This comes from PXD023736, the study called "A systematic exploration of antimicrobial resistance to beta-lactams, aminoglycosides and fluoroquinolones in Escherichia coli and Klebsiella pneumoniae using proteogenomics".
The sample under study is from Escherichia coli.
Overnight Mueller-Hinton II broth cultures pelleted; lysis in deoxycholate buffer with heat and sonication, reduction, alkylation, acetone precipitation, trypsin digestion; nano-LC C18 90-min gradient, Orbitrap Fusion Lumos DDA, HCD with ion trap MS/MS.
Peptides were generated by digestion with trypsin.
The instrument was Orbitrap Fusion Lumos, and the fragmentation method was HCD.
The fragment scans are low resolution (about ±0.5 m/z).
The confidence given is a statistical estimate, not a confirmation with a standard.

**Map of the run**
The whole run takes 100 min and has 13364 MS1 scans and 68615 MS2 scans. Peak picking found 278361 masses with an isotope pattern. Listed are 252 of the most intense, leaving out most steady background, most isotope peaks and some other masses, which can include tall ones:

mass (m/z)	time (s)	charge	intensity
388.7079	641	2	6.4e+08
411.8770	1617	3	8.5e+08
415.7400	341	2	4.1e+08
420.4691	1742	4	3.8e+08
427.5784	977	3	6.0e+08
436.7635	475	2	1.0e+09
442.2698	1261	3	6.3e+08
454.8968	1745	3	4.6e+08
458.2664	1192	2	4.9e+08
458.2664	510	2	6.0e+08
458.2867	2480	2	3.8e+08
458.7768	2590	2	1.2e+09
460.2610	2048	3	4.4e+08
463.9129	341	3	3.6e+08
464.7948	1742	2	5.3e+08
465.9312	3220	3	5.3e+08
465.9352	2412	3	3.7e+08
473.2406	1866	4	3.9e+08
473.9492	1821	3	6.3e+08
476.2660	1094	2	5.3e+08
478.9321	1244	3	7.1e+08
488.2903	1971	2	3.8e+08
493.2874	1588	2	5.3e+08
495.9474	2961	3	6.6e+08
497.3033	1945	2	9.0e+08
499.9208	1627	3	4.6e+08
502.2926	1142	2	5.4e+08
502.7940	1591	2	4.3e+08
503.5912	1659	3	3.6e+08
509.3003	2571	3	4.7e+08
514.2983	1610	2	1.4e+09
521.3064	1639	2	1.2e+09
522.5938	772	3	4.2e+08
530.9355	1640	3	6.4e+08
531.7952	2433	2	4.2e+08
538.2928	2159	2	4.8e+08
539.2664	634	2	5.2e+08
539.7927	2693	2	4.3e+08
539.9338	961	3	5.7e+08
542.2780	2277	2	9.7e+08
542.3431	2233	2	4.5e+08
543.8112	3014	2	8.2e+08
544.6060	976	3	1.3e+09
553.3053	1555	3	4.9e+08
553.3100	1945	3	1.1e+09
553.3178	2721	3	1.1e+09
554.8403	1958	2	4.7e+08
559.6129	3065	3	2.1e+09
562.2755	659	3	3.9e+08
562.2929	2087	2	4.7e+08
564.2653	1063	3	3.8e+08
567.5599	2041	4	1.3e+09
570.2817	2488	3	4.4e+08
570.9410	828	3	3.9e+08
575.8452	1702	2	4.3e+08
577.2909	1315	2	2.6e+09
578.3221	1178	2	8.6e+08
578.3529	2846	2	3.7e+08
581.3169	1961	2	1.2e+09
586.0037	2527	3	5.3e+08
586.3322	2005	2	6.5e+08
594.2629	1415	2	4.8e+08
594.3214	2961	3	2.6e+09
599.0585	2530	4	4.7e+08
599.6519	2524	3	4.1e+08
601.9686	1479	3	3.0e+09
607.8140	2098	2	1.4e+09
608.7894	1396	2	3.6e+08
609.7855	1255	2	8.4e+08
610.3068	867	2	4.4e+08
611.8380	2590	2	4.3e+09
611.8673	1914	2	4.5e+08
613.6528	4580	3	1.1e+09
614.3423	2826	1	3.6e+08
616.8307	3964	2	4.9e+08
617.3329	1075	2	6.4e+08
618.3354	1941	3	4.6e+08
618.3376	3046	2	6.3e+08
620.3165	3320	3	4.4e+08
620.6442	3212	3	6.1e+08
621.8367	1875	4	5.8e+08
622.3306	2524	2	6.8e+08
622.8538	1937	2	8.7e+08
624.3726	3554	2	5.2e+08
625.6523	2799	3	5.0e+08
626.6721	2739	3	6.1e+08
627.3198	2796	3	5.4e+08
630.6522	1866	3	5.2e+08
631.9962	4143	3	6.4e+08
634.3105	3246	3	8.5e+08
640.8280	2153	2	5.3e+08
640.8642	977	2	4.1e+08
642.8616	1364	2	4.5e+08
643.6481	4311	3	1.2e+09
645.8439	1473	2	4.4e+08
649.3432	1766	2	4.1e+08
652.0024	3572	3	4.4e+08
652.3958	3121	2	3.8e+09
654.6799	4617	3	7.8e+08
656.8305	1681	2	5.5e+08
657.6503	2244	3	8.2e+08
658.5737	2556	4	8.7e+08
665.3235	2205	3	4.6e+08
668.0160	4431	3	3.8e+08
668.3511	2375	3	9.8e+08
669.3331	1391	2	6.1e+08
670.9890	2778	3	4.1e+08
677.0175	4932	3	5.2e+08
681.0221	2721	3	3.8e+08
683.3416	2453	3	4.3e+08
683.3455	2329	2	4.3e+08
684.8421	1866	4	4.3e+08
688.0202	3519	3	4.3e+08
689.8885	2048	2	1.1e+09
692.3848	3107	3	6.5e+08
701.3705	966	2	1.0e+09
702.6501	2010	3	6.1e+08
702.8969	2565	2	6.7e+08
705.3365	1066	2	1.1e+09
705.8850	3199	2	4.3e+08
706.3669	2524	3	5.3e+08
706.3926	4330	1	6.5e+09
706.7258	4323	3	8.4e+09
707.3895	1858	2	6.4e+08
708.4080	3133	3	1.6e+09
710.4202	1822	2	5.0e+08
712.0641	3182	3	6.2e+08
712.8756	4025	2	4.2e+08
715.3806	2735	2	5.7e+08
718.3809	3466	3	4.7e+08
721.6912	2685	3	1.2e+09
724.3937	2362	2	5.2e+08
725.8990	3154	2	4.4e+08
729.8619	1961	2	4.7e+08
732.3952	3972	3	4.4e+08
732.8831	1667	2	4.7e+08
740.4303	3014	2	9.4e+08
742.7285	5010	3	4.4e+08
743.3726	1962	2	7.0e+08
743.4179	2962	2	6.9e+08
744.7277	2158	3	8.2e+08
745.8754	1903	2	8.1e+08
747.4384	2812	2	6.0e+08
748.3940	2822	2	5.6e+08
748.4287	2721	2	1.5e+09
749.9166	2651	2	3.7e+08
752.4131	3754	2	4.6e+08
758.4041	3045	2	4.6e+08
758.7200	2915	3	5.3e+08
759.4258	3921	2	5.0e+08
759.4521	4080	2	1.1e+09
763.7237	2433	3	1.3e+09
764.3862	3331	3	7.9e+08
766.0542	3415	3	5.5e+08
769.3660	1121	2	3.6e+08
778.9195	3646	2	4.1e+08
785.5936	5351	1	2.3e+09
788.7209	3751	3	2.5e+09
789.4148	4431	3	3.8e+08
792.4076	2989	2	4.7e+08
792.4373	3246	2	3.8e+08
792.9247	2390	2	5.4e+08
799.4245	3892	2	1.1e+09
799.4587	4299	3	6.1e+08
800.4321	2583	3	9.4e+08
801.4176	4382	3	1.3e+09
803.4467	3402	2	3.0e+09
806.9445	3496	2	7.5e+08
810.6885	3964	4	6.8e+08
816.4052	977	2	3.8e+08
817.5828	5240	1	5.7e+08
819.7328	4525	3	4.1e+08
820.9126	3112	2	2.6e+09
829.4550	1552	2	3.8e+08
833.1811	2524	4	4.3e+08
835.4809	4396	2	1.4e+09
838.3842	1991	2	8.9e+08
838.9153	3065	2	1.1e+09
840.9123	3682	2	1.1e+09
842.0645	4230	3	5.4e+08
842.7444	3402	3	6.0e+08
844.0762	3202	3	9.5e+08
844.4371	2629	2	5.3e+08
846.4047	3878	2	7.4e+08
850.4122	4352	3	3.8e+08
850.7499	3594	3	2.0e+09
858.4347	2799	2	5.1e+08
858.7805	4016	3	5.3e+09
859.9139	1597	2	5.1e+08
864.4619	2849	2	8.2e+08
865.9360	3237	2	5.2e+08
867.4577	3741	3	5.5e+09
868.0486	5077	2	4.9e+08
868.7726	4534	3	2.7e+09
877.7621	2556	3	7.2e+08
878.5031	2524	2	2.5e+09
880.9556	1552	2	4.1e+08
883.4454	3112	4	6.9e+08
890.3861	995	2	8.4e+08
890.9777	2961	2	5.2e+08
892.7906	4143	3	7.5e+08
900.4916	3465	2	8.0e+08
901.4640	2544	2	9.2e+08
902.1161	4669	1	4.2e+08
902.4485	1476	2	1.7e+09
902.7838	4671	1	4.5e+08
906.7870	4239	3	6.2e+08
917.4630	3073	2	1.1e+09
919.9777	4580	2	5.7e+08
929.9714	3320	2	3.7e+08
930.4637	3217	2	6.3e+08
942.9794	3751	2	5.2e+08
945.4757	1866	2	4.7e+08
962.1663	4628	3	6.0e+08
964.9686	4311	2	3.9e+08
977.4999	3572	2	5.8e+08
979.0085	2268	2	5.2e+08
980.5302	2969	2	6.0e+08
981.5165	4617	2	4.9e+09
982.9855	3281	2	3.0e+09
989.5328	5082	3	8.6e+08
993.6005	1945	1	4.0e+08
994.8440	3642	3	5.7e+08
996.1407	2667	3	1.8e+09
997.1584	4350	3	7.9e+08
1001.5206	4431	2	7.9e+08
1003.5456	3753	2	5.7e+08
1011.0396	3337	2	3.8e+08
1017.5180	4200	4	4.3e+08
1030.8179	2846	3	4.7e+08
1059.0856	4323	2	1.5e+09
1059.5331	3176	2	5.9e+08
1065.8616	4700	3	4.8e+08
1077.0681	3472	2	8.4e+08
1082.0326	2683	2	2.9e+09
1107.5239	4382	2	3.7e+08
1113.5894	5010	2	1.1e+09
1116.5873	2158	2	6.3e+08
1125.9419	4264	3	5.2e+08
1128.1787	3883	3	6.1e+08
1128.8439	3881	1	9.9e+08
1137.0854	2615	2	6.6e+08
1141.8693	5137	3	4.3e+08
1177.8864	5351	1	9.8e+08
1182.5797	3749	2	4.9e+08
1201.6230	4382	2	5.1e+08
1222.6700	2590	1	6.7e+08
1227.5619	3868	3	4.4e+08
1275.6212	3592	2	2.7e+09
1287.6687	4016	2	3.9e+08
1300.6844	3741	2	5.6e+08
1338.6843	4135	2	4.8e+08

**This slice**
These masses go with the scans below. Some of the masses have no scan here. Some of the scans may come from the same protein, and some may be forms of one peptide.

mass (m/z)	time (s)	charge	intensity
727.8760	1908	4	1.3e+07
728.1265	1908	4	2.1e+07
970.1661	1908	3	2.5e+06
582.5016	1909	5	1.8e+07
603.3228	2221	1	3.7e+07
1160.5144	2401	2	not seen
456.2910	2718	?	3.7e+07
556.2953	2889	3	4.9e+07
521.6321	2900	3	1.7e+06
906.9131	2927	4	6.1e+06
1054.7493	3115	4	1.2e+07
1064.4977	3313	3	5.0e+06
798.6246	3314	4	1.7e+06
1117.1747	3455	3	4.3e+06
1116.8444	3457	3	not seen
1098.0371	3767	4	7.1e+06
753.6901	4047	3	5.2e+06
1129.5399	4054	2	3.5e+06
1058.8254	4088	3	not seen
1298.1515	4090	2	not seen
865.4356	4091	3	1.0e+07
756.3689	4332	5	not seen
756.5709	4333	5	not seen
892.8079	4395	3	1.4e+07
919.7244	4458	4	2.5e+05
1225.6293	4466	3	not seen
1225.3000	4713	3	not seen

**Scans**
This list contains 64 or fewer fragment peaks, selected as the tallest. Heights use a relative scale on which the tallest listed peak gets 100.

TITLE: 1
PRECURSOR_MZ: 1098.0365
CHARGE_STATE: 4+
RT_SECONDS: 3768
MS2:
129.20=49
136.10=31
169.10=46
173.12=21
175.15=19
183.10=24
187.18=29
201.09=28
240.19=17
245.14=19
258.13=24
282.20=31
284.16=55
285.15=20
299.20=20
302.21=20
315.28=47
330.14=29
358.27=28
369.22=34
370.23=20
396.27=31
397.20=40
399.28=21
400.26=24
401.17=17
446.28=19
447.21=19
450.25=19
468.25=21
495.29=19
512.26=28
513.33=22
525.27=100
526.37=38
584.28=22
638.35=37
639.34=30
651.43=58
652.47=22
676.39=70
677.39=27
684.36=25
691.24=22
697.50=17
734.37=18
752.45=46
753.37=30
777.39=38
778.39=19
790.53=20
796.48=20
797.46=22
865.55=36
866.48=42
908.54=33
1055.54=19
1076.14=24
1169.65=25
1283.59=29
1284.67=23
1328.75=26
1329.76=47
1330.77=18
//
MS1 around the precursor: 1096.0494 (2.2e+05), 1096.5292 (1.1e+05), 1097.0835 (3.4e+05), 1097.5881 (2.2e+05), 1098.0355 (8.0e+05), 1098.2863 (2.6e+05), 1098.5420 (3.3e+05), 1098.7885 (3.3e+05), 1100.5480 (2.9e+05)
Peak labels: y5 676.39; b3-H2O 284.16; b4-H2O 397.20; y6 777.39; y7 908.54; imm. Y 136.10; y10 1283.59; b2 201.09; b5-H2O 512.26; y5 M+1 677.39; y9 1169.65; b2-H2O 183.10; y10 M+1 1284.67; b8-NH3 797.46; a2 173.12; b8-H2O 796.48; b3 302.21; y8 1055.54; y3 450.25; y1 175.15; y6 M+1 778.39
Leading candidate: EATIDVNALAAKQPVTEQEIASYYEQNKNNFMTPEQFR selected as M+1 [moderate, 80%] or none of these [very weak, 20%]
From: Periplasmic chaperone PpiD (ppiD, P0ADY1), if the peptide is right

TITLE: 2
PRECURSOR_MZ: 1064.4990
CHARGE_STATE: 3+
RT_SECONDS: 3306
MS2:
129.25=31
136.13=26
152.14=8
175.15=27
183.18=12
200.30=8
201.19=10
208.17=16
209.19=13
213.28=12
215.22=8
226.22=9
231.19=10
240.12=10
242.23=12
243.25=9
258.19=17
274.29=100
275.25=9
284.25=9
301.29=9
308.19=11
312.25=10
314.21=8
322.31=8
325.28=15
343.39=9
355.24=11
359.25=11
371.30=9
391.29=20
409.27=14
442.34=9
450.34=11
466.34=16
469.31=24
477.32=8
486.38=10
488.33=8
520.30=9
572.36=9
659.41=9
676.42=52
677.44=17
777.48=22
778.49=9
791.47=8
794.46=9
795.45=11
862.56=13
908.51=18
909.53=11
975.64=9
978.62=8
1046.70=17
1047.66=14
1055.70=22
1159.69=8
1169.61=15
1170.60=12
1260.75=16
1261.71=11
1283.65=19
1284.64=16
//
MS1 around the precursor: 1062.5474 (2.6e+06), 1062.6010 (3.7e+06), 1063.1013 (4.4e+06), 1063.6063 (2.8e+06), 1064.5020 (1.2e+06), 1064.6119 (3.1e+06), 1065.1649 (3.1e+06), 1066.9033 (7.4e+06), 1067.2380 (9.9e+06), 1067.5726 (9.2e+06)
Peak labels: y5 676.42; y1 175.15; imm. Y 136.13; y6 777.48; y10 1283.65; y7 908.51; y5 M+1 677.44; y10 M+1 1284.64; b2-H2O 208.17; y9 1169.61; b3 325.28; b4-NH3 409.27; y9 M+1 1170.60; b7-NH3 795.45; y3 450.34; y7 M+1 909.53; b3-NH3 308.19; b2 226.22; y6 M+1 778.49; b7-H2O or y19^3 794.46; y5-NH3 659.41; b9-H2O 978.62; y2 322.31
Leading candidate: QPVTEQEIASYYEQNKNNFMTPEQFR [strong, 90%]
From: Periplasmic chaperone PpiD (ppiD, P0ADY1)

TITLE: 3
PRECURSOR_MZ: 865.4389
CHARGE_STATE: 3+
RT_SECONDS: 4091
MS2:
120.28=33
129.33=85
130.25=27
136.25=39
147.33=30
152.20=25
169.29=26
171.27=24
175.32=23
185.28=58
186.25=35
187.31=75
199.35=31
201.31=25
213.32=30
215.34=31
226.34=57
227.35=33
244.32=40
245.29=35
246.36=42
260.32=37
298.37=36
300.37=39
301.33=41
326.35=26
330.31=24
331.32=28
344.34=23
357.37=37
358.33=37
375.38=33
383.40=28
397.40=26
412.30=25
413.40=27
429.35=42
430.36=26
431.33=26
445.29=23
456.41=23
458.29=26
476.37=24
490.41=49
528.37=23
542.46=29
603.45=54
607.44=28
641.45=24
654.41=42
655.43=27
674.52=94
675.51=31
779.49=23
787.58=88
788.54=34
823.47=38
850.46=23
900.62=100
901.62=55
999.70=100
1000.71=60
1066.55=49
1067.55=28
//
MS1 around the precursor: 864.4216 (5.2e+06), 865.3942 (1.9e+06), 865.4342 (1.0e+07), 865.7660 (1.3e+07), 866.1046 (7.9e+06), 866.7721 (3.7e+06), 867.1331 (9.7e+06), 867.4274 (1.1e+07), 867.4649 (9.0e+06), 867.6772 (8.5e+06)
Peak labels: y9 999.70; y8 900.62; y6 674.52; y7 787.58; y9 M+1 1000.71; y8 M+1 901.62; y5 603.45; y4 490.41; b10 1066.55; y2 246.36; b2 244.32; imm. Y 136.25; y7 M+1 788.54; y3 375.38; y6 M+1 675.51; y1 147.33; b10 M+1 1067.55; b3^2 171.27; b9^2 476.37; b7 779.49; b8 850.46
Leading candidate: DKPSYGMATDMQGNVVLLALDEVK [strong, 90%]
From: Periplasmic chaperone PpiD (ppiD, P0ADY1)

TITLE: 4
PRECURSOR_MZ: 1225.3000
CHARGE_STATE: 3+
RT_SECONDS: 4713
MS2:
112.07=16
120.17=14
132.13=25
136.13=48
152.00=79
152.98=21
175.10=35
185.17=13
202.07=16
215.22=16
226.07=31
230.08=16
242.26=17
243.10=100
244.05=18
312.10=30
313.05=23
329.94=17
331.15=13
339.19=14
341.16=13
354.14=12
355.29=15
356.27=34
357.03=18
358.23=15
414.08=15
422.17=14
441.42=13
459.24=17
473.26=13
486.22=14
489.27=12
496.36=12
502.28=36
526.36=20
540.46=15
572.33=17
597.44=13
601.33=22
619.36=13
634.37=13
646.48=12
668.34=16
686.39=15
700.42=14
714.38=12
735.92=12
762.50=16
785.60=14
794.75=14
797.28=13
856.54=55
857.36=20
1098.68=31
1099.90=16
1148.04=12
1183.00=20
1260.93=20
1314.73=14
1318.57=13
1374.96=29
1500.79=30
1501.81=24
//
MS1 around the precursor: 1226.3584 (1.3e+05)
Peak labels: b2 243.10; y2^2 152.00; y8 856.54; y4 502.28; y1 175.10; b3 356.27; y10 1098.68; b2-NH3 226.07; y14 1500.79; y14 M+1 1501.81; y5 601.33; y24^2 1260.93; y8 M+1 857.36; y22^2 1183.00; a2 215.22; b6-H2O 668.34; b6 686.39; imm. F 120.17; y12 1314.73; y7 785.60; b3-NH3 339.19; y6 714.38
Leading candidate: NQLTTQQLINGVAGTDFMLKGETDELAALVAQQR [strong, 90%]
From: Periplasmic chaperone PpiD (ppiD, P0ADY1)

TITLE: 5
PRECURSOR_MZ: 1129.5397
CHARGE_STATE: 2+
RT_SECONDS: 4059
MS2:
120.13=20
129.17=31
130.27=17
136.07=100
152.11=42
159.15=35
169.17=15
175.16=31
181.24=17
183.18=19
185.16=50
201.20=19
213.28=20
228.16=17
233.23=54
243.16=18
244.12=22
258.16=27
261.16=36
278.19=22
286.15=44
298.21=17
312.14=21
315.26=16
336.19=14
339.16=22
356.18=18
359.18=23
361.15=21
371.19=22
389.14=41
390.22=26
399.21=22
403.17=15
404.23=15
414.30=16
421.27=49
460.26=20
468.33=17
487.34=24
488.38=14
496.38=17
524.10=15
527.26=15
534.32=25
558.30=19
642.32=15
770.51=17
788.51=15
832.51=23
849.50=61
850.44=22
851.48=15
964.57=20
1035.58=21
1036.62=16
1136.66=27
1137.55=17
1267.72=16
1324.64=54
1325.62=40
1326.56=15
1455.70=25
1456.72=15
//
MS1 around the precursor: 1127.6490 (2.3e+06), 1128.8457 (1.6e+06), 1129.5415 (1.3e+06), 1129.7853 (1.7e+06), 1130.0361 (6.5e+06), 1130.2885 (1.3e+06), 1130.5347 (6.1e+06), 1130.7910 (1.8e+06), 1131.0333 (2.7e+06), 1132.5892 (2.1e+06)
Peak labels: y7 849.50; y12 1324.64; y12 M+1 1325.62; b2-NH3 261.16; y1 175.16; y10 1136.66; y13 1455.70; y4 487.34; y3 359.18; y7-NH3 832.51; b2 278.19; y7 M+1 850.44; y9 1035.58; y8 964.57; y5 558.30; y10 M+1 1137.55; y11 1267.72; y9 M+1 1036.62; y13 M+1 1456.72
Leading candidate: YNGILNQMGMTADQYAQALR [very strong, 99%]
From: Periplasmic chaperone PpiD (ppiD, P0ADY1)

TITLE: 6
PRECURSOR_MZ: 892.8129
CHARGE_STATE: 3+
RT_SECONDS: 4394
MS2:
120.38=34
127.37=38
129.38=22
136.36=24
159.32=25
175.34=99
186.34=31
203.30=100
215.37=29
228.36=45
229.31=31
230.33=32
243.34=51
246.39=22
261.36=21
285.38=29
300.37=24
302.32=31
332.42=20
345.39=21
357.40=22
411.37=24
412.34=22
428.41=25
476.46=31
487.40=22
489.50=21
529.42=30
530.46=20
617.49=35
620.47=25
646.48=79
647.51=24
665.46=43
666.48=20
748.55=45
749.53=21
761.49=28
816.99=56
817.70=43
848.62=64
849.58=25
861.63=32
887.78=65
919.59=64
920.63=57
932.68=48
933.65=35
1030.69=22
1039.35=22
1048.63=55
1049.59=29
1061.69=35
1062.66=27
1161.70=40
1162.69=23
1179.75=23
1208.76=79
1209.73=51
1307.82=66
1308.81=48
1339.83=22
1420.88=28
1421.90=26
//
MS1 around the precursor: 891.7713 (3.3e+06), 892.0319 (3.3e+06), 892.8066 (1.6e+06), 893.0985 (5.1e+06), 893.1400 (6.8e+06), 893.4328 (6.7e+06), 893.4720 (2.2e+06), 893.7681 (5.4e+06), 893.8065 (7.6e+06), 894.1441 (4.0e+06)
Peak labels: b2 203.30; a2 175.34; y10 1208.76; y11 1307.82; y10 M+1 1209.73; y8 932.68; y11 M+1 1308.81; y6 748.55; y5 617.49; y9 1061.69; y8 M+1 933.65; imm. F 120.38; y7 861.63; b3 302.32; y2-H2O 285.38; y12 1420.88; y9 M+1 1062.66; y12 M+1 1421.90; b5 487.40; y18^2 1039.35; y6 M+1 749.53; y4 530.46
Leading candidate: AMVQGITQNNAQIVFEALMSNLRK [strong, 90%]
From: Periplasmic chaperone PpiD (ppiD, P0ADY1)

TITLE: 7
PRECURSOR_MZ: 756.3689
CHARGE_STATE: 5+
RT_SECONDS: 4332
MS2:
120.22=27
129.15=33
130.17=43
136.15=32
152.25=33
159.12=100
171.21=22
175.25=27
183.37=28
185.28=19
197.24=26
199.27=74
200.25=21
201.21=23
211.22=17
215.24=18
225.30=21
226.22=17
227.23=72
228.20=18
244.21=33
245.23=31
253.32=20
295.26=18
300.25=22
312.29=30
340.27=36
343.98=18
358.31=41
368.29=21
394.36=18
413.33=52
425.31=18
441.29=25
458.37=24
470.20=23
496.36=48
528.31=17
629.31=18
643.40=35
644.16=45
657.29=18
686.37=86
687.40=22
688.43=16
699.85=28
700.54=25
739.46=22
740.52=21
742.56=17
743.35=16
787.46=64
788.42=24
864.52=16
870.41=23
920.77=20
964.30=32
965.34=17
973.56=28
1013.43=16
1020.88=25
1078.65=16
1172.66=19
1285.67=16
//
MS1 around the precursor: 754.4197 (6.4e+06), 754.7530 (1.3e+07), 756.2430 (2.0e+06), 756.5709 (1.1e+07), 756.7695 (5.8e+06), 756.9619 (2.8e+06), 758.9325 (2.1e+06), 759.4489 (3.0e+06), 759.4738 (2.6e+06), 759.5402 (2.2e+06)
Peak labels: imm. W 159.12; y6 686.37; b4^2 227.23; y7 787.46; y3 413.33; y11^2 644.16; b3 340.27; y17^3 or a6 643.40; y17^2 964.30; a3 312.29; b12^2 699.85; y8 973.56; y1 175.25; y18^2 1020.88; y7 M+1 788.42; y6 M+1 687.40; y6^2 343.98; y7^2 394.36; y5 629.31; a4 425.31; y4 528.31; b2 211.22
Leading candidate: LPELMSLLRDDDILILTADHGC(cam)DPTWTGTDHTR [strong, 90%]
From: Phosphopentomutase (deoB, P0A6K8)

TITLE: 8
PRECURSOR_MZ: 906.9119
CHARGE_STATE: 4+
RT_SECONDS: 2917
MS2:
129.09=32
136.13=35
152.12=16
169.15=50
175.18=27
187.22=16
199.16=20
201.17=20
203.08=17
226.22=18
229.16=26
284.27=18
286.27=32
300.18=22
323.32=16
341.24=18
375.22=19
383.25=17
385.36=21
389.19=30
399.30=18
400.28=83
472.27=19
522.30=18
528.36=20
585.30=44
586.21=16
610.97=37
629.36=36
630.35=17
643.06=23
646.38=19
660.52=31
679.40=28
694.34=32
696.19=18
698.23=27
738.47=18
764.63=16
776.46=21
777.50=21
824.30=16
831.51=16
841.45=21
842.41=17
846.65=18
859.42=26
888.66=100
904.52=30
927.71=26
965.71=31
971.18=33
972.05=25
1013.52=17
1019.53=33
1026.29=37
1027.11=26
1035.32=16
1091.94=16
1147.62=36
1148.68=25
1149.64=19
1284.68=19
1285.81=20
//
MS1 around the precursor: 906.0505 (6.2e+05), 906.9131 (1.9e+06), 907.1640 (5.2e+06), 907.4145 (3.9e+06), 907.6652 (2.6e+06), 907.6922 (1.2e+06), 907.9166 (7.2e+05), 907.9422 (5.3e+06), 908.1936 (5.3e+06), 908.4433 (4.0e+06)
Peak labels: y3 400.28; b6-H2O 585.30; y9 1147.62; y5 629.36; imm. Y 136.13; y15^2 971.18; y8 1019.53; y24^3 965.71; y7 904.52; y1 175.18; y14^2 927.71; b2 229.16; b8 859.42; y9 M+1 1148.68; y10^2 643.06; b3 300.18; b8-H2O 841.45; y6 776.46; a2 201.17; y21^2 1285.81; y4 528.36; b5 472.27; y10 1284.68; y3-NH3 383.25; y5 M+1 630.35; y17^2 1091.94; y2^2 152.12; y16^2 1035.32; b6-H2O M+1 586.21; y12^2 764.63
Leading candidate: LDAATMQQPVSDADIQSYYDQHQDQFTQPQR [weak, 50%] or LDAATMQQPVSDADLQSYYDQHQDQFTQPQR [weak, 50%]
From: Periplasmic chaperone PpiD (ppiD, P0ADY1)

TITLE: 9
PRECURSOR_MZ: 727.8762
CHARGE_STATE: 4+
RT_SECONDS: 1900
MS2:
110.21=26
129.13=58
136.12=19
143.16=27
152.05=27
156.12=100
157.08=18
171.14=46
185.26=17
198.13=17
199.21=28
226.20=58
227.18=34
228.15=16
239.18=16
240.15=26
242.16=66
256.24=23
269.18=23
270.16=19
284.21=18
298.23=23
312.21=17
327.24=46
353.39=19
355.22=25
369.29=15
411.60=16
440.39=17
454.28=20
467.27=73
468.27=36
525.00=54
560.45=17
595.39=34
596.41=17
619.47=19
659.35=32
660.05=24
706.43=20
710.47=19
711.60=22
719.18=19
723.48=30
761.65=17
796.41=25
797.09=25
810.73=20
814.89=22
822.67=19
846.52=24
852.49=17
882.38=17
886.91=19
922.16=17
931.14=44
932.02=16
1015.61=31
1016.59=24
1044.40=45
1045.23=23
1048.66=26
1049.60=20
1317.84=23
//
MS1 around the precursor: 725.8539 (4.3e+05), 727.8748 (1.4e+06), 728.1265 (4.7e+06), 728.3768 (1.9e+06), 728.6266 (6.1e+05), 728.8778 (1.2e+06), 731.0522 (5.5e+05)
Peak labels: y1 156.12; y4 467.27; b3 242.16; y9^2 525.00; a4 327.24; b2 171.14; b19^2 1044.40; b17^2 931.14; y5 595.39; y12^2 659.35; a2 143.16; imm. H 110.21; y9 1048.66; b4 355.22; b14^2 796.41; y2 269.18; y12 1317.84; y5^2 298.23; y9 M+1 1049.60; y6-NH3 706.43; b16-NH3^2 or b16-H2O^2 886.91; a8 or y22^3 852.49; b17-H2O^2 922.16; a5 440.39; y10^2 560.45; y5 M+1 596.41
Leading candidate: VAALLC(cam)HDTFTHPQPTAPEVQKPTLH [very strong, 99%]
From: UPF0149 protein YgfB (ygfB, P0A8C6)

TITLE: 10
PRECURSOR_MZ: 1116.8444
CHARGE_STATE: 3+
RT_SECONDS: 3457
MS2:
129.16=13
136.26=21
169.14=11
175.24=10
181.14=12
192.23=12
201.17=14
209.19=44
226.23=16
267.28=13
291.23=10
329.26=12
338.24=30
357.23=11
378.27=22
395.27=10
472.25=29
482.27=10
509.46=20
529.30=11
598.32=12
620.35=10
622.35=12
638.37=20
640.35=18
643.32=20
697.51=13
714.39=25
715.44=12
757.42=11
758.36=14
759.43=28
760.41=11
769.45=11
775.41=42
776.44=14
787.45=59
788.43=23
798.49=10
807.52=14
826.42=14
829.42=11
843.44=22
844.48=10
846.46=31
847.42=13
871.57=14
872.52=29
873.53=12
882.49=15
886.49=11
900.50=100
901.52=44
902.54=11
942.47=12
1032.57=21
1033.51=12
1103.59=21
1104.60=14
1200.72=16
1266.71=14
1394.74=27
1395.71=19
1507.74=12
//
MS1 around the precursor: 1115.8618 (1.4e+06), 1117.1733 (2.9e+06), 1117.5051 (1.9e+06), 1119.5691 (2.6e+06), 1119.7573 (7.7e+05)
Peak labels: b9 900.50; b8 787.45; b9 M+1 901.52; b2 209.19; y7 775.41; y8 846.46; b3 338.24; a8 759.43; y13 1394.74; b8 M+1 788.43; y4 378.27; imm. Y 136.26; y9 1032.57; y10 1103.59; y6 638.37; y5 509.46; y13 M+1 1395.71; b7 640.35; b9-H2O 882.49; y10 M+1 1104.60; y7-NH3 758.36; y7 M+1 776.44; y11 1266.71; b17^2 807.52; y8 M+1 847.42; y1-H2O 129.16; y14 1507.74; y9 M+1 1033.51; b7-H2O 622.35; y7-H2O 757.42; y8-NH3 829.42; b8-H2O 769.45; b4 395.27; y3 291.23; b17-H2O^2 798.49; b5 482.27; y6-H2O 620.35
Leading candidate: AHEGSTGFIPAGMDGNAEVIGAYAWAHEMSSGK [very strong, 99%]
From: Phosphopentomutase (deoB, P0A6K8)

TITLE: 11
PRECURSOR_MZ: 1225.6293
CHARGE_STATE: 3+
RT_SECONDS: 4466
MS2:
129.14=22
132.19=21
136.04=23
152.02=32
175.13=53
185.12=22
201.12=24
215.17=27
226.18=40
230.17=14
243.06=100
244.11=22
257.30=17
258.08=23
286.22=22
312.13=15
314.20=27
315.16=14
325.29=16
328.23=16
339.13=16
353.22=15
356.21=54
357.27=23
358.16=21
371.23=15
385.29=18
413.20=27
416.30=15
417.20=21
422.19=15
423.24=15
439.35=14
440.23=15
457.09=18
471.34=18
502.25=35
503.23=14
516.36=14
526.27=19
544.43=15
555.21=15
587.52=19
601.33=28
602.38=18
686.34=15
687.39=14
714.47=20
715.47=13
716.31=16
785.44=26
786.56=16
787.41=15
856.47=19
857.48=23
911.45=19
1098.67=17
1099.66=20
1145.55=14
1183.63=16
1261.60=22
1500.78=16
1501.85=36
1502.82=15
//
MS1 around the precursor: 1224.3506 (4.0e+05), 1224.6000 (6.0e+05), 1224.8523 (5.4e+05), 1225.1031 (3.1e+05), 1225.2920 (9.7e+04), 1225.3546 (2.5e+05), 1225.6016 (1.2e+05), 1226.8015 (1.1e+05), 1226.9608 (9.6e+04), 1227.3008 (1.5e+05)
Peak labels: b2 243.06; b3 356.21; y1 175.13; y4 502.25; y2^2 152.02; y5 601.33; y3-H2O 413.20; a2 215.17; y7 785.44; y6 714.47; y8 856.47; b4 457.09; y10 1098.67; b3-NH3 339.13; y14 1500.78; y7 M+1 786.56; a3 328.23; b6 686.34; b4-NH3 440.23; y4 M+1 503.23
Leading candidate: NQLTTQQLIN(deam)GVAGTDFMLKGETDELAALVAQQR [very weak, 25%] or NQLTTQQ(deam)LINGVAGTDFMLKGETDELAALVAQQR [very weak, 5%] or NQLTTQ(deam)QLINGVAGTDFMLKGETDELAALVAQQR [very weak, 5%] or none of these [moderate, 65%]
From: Periplasmic chaperone PpiD (ppiD, P0ADY1), if the peptide is right

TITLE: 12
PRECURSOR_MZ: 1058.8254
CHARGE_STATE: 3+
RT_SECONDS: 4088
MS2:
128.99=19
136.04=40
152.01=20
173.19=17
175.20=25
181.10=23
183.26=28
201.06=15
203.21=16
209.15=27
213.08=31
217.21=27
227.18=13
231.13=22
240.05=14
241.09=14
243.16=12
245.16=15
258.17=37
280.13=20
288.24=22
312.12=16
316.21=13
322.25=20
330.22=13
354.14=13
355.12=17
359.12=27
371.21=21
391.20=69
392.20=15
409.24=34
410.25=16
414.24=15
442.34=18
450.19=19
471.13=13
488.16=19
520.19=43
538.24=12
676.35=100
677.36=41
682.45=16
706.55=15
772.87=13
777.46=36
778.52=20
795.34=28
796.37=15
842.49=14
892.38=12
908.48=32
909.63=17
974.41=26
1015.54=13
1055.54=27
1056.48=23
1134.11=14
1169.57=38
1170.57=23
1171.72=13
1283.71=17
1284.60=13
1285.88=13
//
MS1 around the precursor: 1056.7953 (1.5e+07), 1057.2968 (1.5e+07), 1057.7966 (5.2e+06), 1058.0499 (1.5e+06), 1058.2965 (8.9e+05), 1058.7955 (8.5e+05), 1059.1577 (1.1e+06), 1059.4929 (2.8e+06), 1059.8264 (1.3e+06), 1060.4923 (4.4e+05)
Compared with scan 2, the neutral mass is about 17.02 Da lighter. Shared peaks include scan 2's y1, y2, y3, y5, y6, y9 and y10. Moved by the same mass: scan 2's b2 to 209.15.
Peak labels: y5 676.35; b4-H2O 391.20; b5-H2O 520.19; y5 M+1 677.36; imm. Y 136.04; y9 1169.57; y6 777.46; b4 409.24; y7 or b8 908.48; b7 795.34; b2 209.15; y8 1055.54; y1 175.20; y9 M+1 1170.57; a2 181.10; y8 M+1 1056.48; a3 280.13; y6 M+1 778.52; y2 322.25; y3 450.19; y10 1283.71; b7 M+1 796.37; y11^2 706.55; y18^2 or b19^2 1134.11; y10 M+1 1284.60; b5 538.24
Leading candidate: (pyro)-QPVTEQEIASYYEQNKNNFMTPEQFR [very strong, 99%]
From: Periplasmic chaperone PpiD (ppiD, P0ADY1)

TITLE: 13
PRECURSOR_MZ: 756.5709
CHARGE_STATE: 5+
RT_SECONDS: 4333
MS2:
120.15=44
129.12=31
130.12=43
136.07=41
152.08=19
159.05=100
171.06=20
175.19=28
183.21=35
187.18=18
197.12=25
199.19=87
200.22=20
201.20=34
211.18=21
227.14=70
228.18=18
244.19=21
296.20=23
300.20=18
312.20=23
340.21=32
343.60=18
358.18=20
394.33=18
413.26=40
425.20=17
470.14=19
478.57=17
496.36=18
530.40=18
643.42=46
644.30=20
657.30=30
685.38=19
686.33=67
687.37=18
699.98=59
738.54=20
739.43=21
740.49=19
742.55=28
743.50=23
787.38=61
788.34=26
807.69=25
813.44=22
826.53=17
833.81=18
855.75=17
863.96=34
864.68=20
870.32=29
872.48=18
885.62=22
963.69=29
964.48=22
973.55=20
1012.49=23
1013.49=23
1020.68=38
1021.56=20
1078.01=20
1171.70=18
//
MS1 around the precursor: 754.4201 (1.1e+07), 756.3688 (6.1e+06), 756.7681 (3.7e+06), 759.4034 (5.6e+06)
Peak labels: imm. W 159.05; y6 686.33; y7 787.38; b12^2 699.98; y17^3 643.42; y3 413.26; y18^2 1020.68; a2 183.21; b3 340.21; y1 175.19; y7 M+1 788.34; a3 312.20; b2 211.18; y8 973.55; y6 M+1 687.37; y10 1171.70; y7^2 394.33
Leading candidate: LPELMSLLRDDDILILTADHGC(cam)DPTWTGTDHTR selected as M+1 [weak, 40%] or none of these [weak, 60%]
From: Phosphopentomutase (deoB, P0A6K8), if the peptide is right

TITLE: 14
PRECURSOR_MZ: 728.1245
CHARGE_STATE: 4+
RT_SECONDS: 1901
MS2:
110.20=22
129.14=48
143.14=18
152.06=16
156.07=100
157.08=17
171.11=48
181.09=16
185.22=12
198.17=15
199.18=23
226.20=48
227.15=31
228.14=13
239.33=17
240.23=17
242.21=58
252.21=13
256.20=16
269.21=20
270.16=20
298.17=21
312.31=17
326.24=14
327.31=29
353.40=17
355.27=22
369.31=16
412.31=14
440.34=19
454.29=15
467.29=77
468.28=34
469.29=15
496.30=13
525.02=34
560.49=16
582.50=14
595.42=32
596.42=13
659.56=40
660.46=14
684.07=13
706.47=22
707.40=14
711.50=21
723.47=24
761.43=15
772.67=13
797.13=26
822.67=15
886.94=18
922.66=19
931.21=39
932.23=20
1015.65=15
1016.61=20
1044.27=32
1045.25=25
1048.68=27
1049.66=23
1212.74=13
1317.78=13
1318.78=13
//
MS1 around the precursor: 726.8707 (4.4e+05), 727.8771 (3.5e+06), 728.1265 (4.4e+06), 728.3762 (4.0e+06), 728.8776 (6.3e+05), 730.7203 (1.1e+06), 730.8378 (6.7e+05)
Peak labels: y1 156.07; y4 467.29; b3 242.21; b2 171.11; y12^2 659.56; b17^2 931.21; y9^2 525.02; b19^2 1044.27; y5 595.42; a4 327.31; y9 1048.68; y9 M+1 1049.66; imm. H 110.20; b4 355.27; y5^2 298.17; y2 269.21; a5 440.34; a2 143.14; y10^2 560.49; y20^3 761.43; y7 822.67; y12 1317.78; y5 M+1 596.42; y12 M+1 1318.78; b12^2 684.07
Leading candidate: VAALLC(cam)HDTFTHPQPTAPEVQKPTLH selected as M+1 [weak, 45%] or VAALLC(cam)HDTFTHPQ(deam)PTAPEVQKPTLH [weak, 40%] or none of these [very weak, 15%]
From: UPF0149 protein YgfB (ygfB, P0A8C6)

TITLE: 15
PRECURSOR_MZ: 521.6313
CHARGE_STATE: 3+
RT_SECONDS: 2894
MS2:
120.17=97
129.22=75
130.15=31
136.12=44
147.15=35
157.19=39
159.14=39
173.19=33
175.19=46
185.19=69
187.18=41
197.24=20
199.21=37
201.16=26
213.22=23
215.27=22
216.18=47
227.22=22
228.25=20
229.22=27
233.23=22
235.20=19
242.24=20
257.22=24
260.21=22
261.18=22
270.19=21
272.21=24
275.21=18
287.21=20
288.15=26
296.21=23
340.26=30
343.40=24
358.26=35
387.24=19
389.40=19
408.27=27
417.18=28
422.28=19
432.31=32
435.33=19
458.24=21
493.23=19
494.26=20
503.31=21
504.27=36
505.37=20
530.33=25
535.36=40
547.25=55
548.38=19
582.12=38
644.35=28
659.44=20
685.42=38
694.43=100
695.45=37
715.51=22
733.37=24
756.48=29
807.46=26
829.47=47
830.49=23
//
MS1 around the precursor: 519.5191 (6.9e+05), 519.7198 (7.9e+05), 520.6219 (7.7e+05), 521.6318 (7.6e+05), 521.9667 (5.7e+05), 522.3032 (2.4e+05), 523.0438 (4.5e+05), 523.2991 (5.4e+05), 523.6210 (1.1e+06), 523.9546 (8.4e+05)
Peak labels: y6 694.43; imm. F 120.17; y5 547.25; b7 685.42; y6 M+1 695.45; y1 147.15; y4 432.31; b8 756.48; b5^2 229.22; y7 807.46; y5-NH3 530.33; b7^2 343.40; y2 260.21; y2-H2O 242.24; y5 M+1 548.38; b9^2 435.33
Leading candidate: VKATGLDALFDATIK [very strong, 99%]
From: Phosphopentomutase (deoB, P0A6K8)

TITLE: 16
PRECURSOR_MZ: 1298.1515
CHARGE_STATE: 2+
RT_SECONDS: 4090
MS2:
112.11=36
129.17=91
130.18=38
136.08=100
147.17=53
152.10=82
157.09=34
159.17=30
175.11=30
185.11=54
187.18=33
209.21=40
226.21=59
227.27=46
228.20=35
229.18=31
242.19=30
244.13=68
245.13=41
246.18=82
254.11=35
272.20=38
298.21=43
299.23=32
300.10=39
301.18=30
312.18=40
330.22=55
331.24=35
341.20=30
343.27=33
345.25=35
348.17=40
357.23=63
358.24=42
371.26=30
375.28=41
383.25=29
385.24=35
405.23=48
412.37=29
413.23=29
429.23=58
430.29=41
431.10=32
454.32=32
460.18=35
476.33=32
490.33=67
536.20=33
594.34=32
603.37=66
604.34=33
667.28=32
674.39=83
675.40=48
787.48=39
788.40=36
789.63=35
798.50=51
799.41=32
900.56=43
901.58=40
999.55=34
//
Peak labels: imm. Y 136.08; y1-H2O 129.17; y6 674.39; y2 246.18; b2 244.13; y4 490.33; y5 603.37; y1 147.17; y6 M+1 675.40; y8 900.56; y3 375.28; y7 787.48; y9 999.55; y5 M+1 604.34; b3 341.20
Leading candidate: DKPSYGMATDMQGNVVLLALDEVK selected as M+1 [strong, 90%]
From: Periplasmic chaperone PpiD (ppiD, P0ADY1)

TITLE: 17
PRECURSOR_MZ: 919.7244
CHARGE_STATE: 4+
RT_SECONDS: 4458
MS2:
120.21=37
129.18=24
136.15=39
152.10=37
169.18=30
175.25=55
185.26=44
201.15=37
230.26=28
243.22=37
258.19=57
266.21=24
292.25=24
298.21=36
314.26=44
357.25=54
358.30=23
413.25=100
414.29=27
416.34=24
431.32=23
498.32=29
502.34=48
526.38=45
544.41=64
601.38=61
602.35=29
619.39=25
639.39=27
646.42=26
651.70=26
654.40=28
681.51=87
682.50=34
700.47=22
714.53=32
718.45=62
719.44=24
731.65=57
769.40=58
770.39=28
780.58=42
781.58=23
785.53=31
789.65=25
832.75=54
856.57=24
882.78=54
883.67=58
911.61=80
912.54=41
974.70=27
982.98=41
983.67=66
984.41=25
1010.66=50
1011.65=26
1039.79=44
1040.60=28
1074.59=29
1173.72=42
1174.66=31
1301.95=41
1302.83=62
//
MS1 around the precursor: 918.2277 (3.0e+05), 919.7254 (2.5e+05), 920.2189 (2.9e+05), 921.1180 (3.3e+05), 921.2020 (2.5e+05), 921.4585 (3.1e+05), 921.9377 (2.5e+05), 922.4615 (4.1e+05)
Peak labels: y3-H2O 413.25; y5 601.38; y1 175.25; y18^2 1010.66; y4 502.34; imm. F 120.21; b2 243.22; y6 714.53; y7 785.53; y5 M+1 602.35; y3-H2O M+1 414.29; y8 856.57; y3 431.32
Leading candidate: NQLTTQQLIN(deam)GVAGTDFMLKGETDELAALVAQQR selected as M+1 [moderate, 65%] or N(deam)QLTTQQLINGVAGTDFMLKGETDELAALVAQQR selected as M+1 [very weak, 10%] or NQLTTQQLINGVAGTDFMLKGETDELAALVAQQR selected as M+2 [very weak, 5%] or none of these [very weak, 20%]
From: Periplasmic chaperone PpiD (ppiD, P0ADY1)

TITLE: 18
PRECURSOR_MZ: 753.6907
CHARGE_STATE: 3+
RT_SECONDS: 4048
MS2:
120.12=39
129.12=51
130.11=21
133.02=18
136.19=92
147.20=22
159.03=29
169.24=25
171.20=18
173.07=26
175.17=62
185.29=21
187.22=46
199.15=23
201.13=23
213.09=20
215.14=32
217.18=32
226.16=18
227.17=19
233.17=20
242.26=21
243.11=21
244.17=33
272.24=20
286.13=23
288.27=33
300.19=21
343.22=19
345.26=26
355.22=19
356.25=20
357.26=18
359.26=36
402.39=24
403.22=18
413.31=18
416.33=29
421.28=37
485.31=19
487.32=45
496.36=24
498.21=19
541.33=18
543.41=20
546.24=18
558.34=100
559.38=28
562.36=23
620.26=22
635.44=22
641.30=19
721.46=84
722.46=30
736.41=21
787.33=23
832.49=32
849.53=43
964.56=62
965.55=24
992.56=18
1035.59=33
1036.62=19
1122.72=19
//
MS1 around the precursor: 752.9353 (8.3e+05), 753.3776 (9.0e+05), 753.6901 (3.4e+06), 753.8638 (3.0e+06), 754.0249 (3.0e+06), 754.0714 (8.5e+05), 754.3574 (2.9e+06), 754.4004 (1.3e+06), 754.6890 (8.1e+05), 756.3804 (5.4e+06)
Compared with scan 5, this peptide measures about 0.99 Da heavier. The peaks in common include scan 5's y1, y3, y4, y5, y7, y8 and y9.
Peak labels: y5 558.34; imm. Y 136.19; y6 721.46; y8 964.56; y1 175.17; y4 487.32; y7 849.53; a4 421.28; y3 359.26; y2 288.27; y4^2 244.17; y9 1035.59; y7-NH3 832.49; y6 M+1 722.46; y5 M+1 559.38; y8 M+1 965.55; b5 562.36; y9 M+1 1036.62; y5-NH3 541.33; b9 992.56
Leading candidate: YN(deam)GILNQMGMTADQYAQALR [strong, 90%]
From: Periplasmic chaperone PpiD (ppiD, P0ADY1)

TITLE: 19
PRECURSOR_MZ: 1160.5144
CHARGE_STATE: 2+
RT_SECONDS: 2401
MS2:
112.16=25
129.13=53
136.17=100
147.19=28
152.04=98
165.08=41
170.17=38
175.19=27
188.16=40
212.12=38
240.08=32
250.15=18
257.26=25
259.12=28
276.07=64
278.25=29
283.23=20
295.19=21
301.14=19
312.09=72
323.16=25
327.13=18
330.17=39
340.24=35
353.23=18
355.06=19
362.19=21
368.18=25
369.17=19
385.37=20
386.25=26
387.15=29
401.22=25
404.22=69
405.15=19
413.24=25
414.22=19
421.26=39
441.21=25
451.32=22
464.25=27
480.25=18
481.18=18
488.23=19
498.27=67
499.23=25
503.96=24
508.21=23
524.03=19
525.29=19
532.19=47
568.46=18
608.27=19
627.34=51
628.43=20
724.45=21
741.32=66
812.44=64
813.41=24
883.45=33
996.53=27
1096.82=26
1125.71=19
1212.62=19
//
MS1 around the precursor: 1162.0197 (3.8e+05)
Peak labels: imm. Y 136.17; b3 404.22; y4 498.27; y6 741.32; y7 812.44; b2 276.07; y1-H2O 129.13; y5 627.34; b4 532.19; y8 883.45; y2 278.25; b3-NH3 387.15; b2-NH3 259.12; y1 147.19; y9 996.53; b3-H2O 386.25; y4 M+1 499.23; y3 441.21; y7 M+1 813.41; y5 M+1 628.43; b3 M+1 405.15; y10 1125.71; y11 1212.62; y4-NH3 481.18; y4-H2O 480.25
Leading candidate: M(ox)QQQLGDQYSELAANEGYMK [very strong, 99%]
From: Periplasmic chaperone PpiD (ppiD, P0ADY1)

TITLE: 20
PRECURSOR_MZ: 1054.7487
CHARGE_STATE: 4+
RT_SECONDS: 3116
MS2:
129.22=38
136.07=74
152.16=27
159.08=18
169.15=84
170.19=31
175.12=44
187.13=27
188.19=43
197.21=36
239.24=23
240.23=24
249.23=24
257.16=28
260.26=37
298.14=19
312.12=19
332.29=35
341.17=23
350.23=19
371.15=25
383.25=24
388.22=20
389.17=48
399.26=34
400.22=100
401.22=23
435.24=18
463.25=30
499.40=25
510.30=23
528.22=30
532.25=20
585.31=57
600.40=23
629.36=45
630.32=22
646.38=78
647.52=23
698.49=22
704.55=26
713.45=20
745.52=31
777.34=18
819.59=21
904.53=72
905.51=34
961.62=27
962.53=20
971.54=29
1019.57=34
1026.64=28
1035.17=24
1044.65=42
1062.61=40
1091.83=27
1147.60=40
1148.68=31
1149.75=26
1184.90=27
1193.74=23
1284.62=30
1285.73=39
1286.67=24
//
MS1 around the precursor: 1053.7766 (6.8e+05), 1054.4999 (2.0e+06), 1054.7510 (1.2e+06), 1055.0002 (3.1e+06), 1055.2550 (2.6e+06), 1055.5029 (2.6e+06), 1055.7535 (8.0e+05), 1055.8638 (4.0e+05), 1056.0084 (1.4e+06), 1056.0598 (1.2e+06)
Peak labels: y3 400.22; b2-H2O 169.15; imm. Y 136.07; y7 904.53; y5 629.36; y1 175.12; y9 1147.60; b10 1062.61; y21^2 1285.73; y7 M+1 905.51; y8 1019.57; y9 M+1 1148.68; b4 463.25; y10 1284.62; y4 528.22; y2^2 152.16; b9 961.62; y19^2 1184.90; b2 187.13; b6 704.55; y3-NH3 383.25; y16^2 1035.17; y3 M+1 401.22; b11 1193.74; y4-H2O or y8^2 510.30; y5 M+1 630.32; b7 819.59; b9 M+1 962.53; b3 350.23; a4 435.24; a2 159.08
Leading candidate: VSYIKLDAATMQQPVSDADIQSYYDQHQDQFTQPQR selected as M+1 [weak, 50%] or VSYIKLDAATMQQPVSDADIQSYYDQ(deam)HQDQFTQPQR [very weak, 20%] or none of these [very weak, 30%]
From: Periplasmic chaperone PpiD (ppiD, P0ADY1), if the peptide is right

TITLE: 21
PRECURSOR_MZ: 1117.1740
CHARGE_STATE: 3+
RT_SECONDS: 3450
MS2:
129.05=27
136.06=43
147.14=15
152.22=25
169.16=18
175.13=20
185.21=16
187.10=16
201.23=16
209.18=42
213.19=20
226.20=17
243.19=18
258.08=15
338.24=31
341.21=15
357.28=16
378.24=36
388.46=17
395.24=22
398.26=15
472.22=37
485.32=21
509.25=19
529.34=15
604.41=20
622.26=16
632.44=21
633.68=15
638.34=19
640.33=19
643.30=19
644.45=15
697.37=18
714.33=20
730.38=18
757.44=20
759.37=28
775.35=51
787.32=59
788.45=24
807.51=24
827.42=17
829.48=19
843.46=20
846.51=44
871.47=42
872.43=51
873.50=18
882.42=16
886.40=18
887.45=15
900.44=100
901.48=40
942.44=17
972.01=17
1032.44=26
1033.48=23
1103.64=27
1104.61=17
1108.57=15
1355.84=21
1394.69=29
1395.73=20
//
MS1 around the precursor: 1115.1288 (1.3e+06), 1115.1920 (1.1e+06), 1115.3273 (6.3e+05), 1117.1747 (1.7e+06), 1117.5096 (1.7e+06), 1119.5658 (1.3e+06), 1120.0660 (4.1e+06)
Peak labels: b9 900.44; b8 787.32; y7 775.35; y8 846.51; imm. Y 136.06; b2 209.18; b9 M+1 901.48; y4 378.24; b3 338.24; y13 1394.69; a8 759.37; y10 1103.64; y9 1032.44; b17^2 807.51; b8 M+1 788.45; b4 395.24; y13 M+1 1395.73; y7-H2O 757.44; b7 640.33; y5 509.25; y6 638.34; y7^2 388.46; y10 M+1 1104.61; b9-H2O 882.42; b7-H2O 622.26; y1 147.14
Leading candidate: AHEGSTGFIPAGMDGNAEVIGAYAWAHEMSSGK selected as M+1 [moderate, 80%] or AHEGSTGFIPAGMDGN(deam)AEVIGAYAWAHEMSSGK [very weak, 10%] or none of these [very weak, 10%]
From: Phosphopentomutase (deoB, P0A6K8)

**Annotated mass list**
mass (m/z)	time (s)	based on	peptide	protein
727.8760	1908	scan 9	VAALLC(cam)HDTFTHPQPTAPEVQKPTLH	ygfB
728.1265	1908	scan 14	VAALLC(cam)HDTFTHPQPTAPEVQKPTLH selected as M+1 (modification uncertain)	ygfB
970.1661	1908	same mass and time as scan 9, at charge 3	VAALLC(cam)HDTFTHPQPTAPEVQKPTLH	ygfB
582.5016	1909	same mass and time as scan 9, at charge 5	VAALLC(cam)HDTFTHPQPTAPEVQKPTLH	ygfB
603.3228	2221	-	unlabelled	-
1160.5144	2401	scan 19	M(ox)QQQLGDQYSELAANEGYMK	ppiD
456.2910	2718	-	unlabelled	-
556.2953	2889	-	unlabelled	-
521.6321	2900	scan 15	VKATGLDALFDATIK	deoB
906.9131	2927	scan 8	LDAATMQQPVSDADIQSYYDQHQDQFTQPQR (I or L uncertain)	ppiD
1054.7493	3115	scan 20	VSYIKLDAATMQQPVSDADIQSYYDQHQDQFTQPQR selected as M+1 (uncertain)	ppiD, if the peptide is right
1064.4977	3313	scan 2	QPVTEQEIASYYEQNKNNFMTPEQFR	ppiD
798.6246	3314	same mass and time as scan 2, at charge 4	QPVTEQEIASYYEQNKNNFMTPEQFR	ppiD
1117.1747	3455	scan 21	AHEGSTGFIPAGMDGNAEVIGAYAWAHEMSSGK selected as M+1 (uncertain)	deoB
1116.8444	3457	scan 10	AHEGSTGFIPAGMDGNAEVIGAYAWAHEMSSGK	deoB
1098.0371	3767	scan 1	EATIDVNALAAKQPVTEQEIASYYEQNKNNFMTPEQFR selected as M+1 (uncertain)	ppiD, if the peptide is right
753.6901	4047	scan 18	YN(deam)GILNQMGMTADQYAQALR	ppiD
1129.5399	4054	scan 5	YNGILNQMGMTADQYAQALR	ppiD
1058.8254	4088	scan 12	(pyro)-QPVTEQEIASYYEQNKNNFMTPEQFR	ppiD
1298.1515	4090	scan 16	DKPSYGMATDMQGNVVLLALDEVK selected as M+1	ppiD
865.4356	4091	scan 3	DKPSYGMATDMQGNVVLLALDEVK	ppiD
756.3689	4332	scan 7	LPELMSLLRDDDILILTADHGC(cam)DPTWTGTDHTR	deoB
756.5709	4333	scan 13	LPELMSLLRDDDILILTADHGC(cam)DPTWTGTDHTR selected as M+1 (only a guess)	deoB, if the peptide is right
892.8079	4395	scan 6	AMVQGITQNNAQIVFEALMSNLRK	ppiD
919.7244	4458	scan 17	NQLTTQQLIN(deam)GVAGTDFMLKGETDELAALVAQQR selected as M+1 (uncertain)	ppiD
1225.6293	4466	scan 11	NQLTTQQLIN(deam)GVAGTDFMLKGETDELAALVAQQR (only a guess)	ppiD, if the peptide is right
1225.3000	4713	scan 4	NQLTTQQLINGVAGTDFMLKGETDELAALVAQQR	ppiD

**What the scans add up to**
- Scans 2, 3, 4, 5, 6, 8, 12, 16, 17, 18 and 19: 7 peptides of Periplasmic chaperone PpiD (ppiD, P0ADY1). These scans cover residues 66-85, 138-191, 207-232, 238-268, 553-576 and 587-610 of its 623 residues. Scans 1, 11 and 20 may belong here too.
- Scans 7, 10, 15 and 21: 3 peptides of Phosphopentomutase (deoB, P0A6K8). These scans cover residues 64-96, 273-287 and 329-361 of its 407 residues. Scan 13 may belong here too.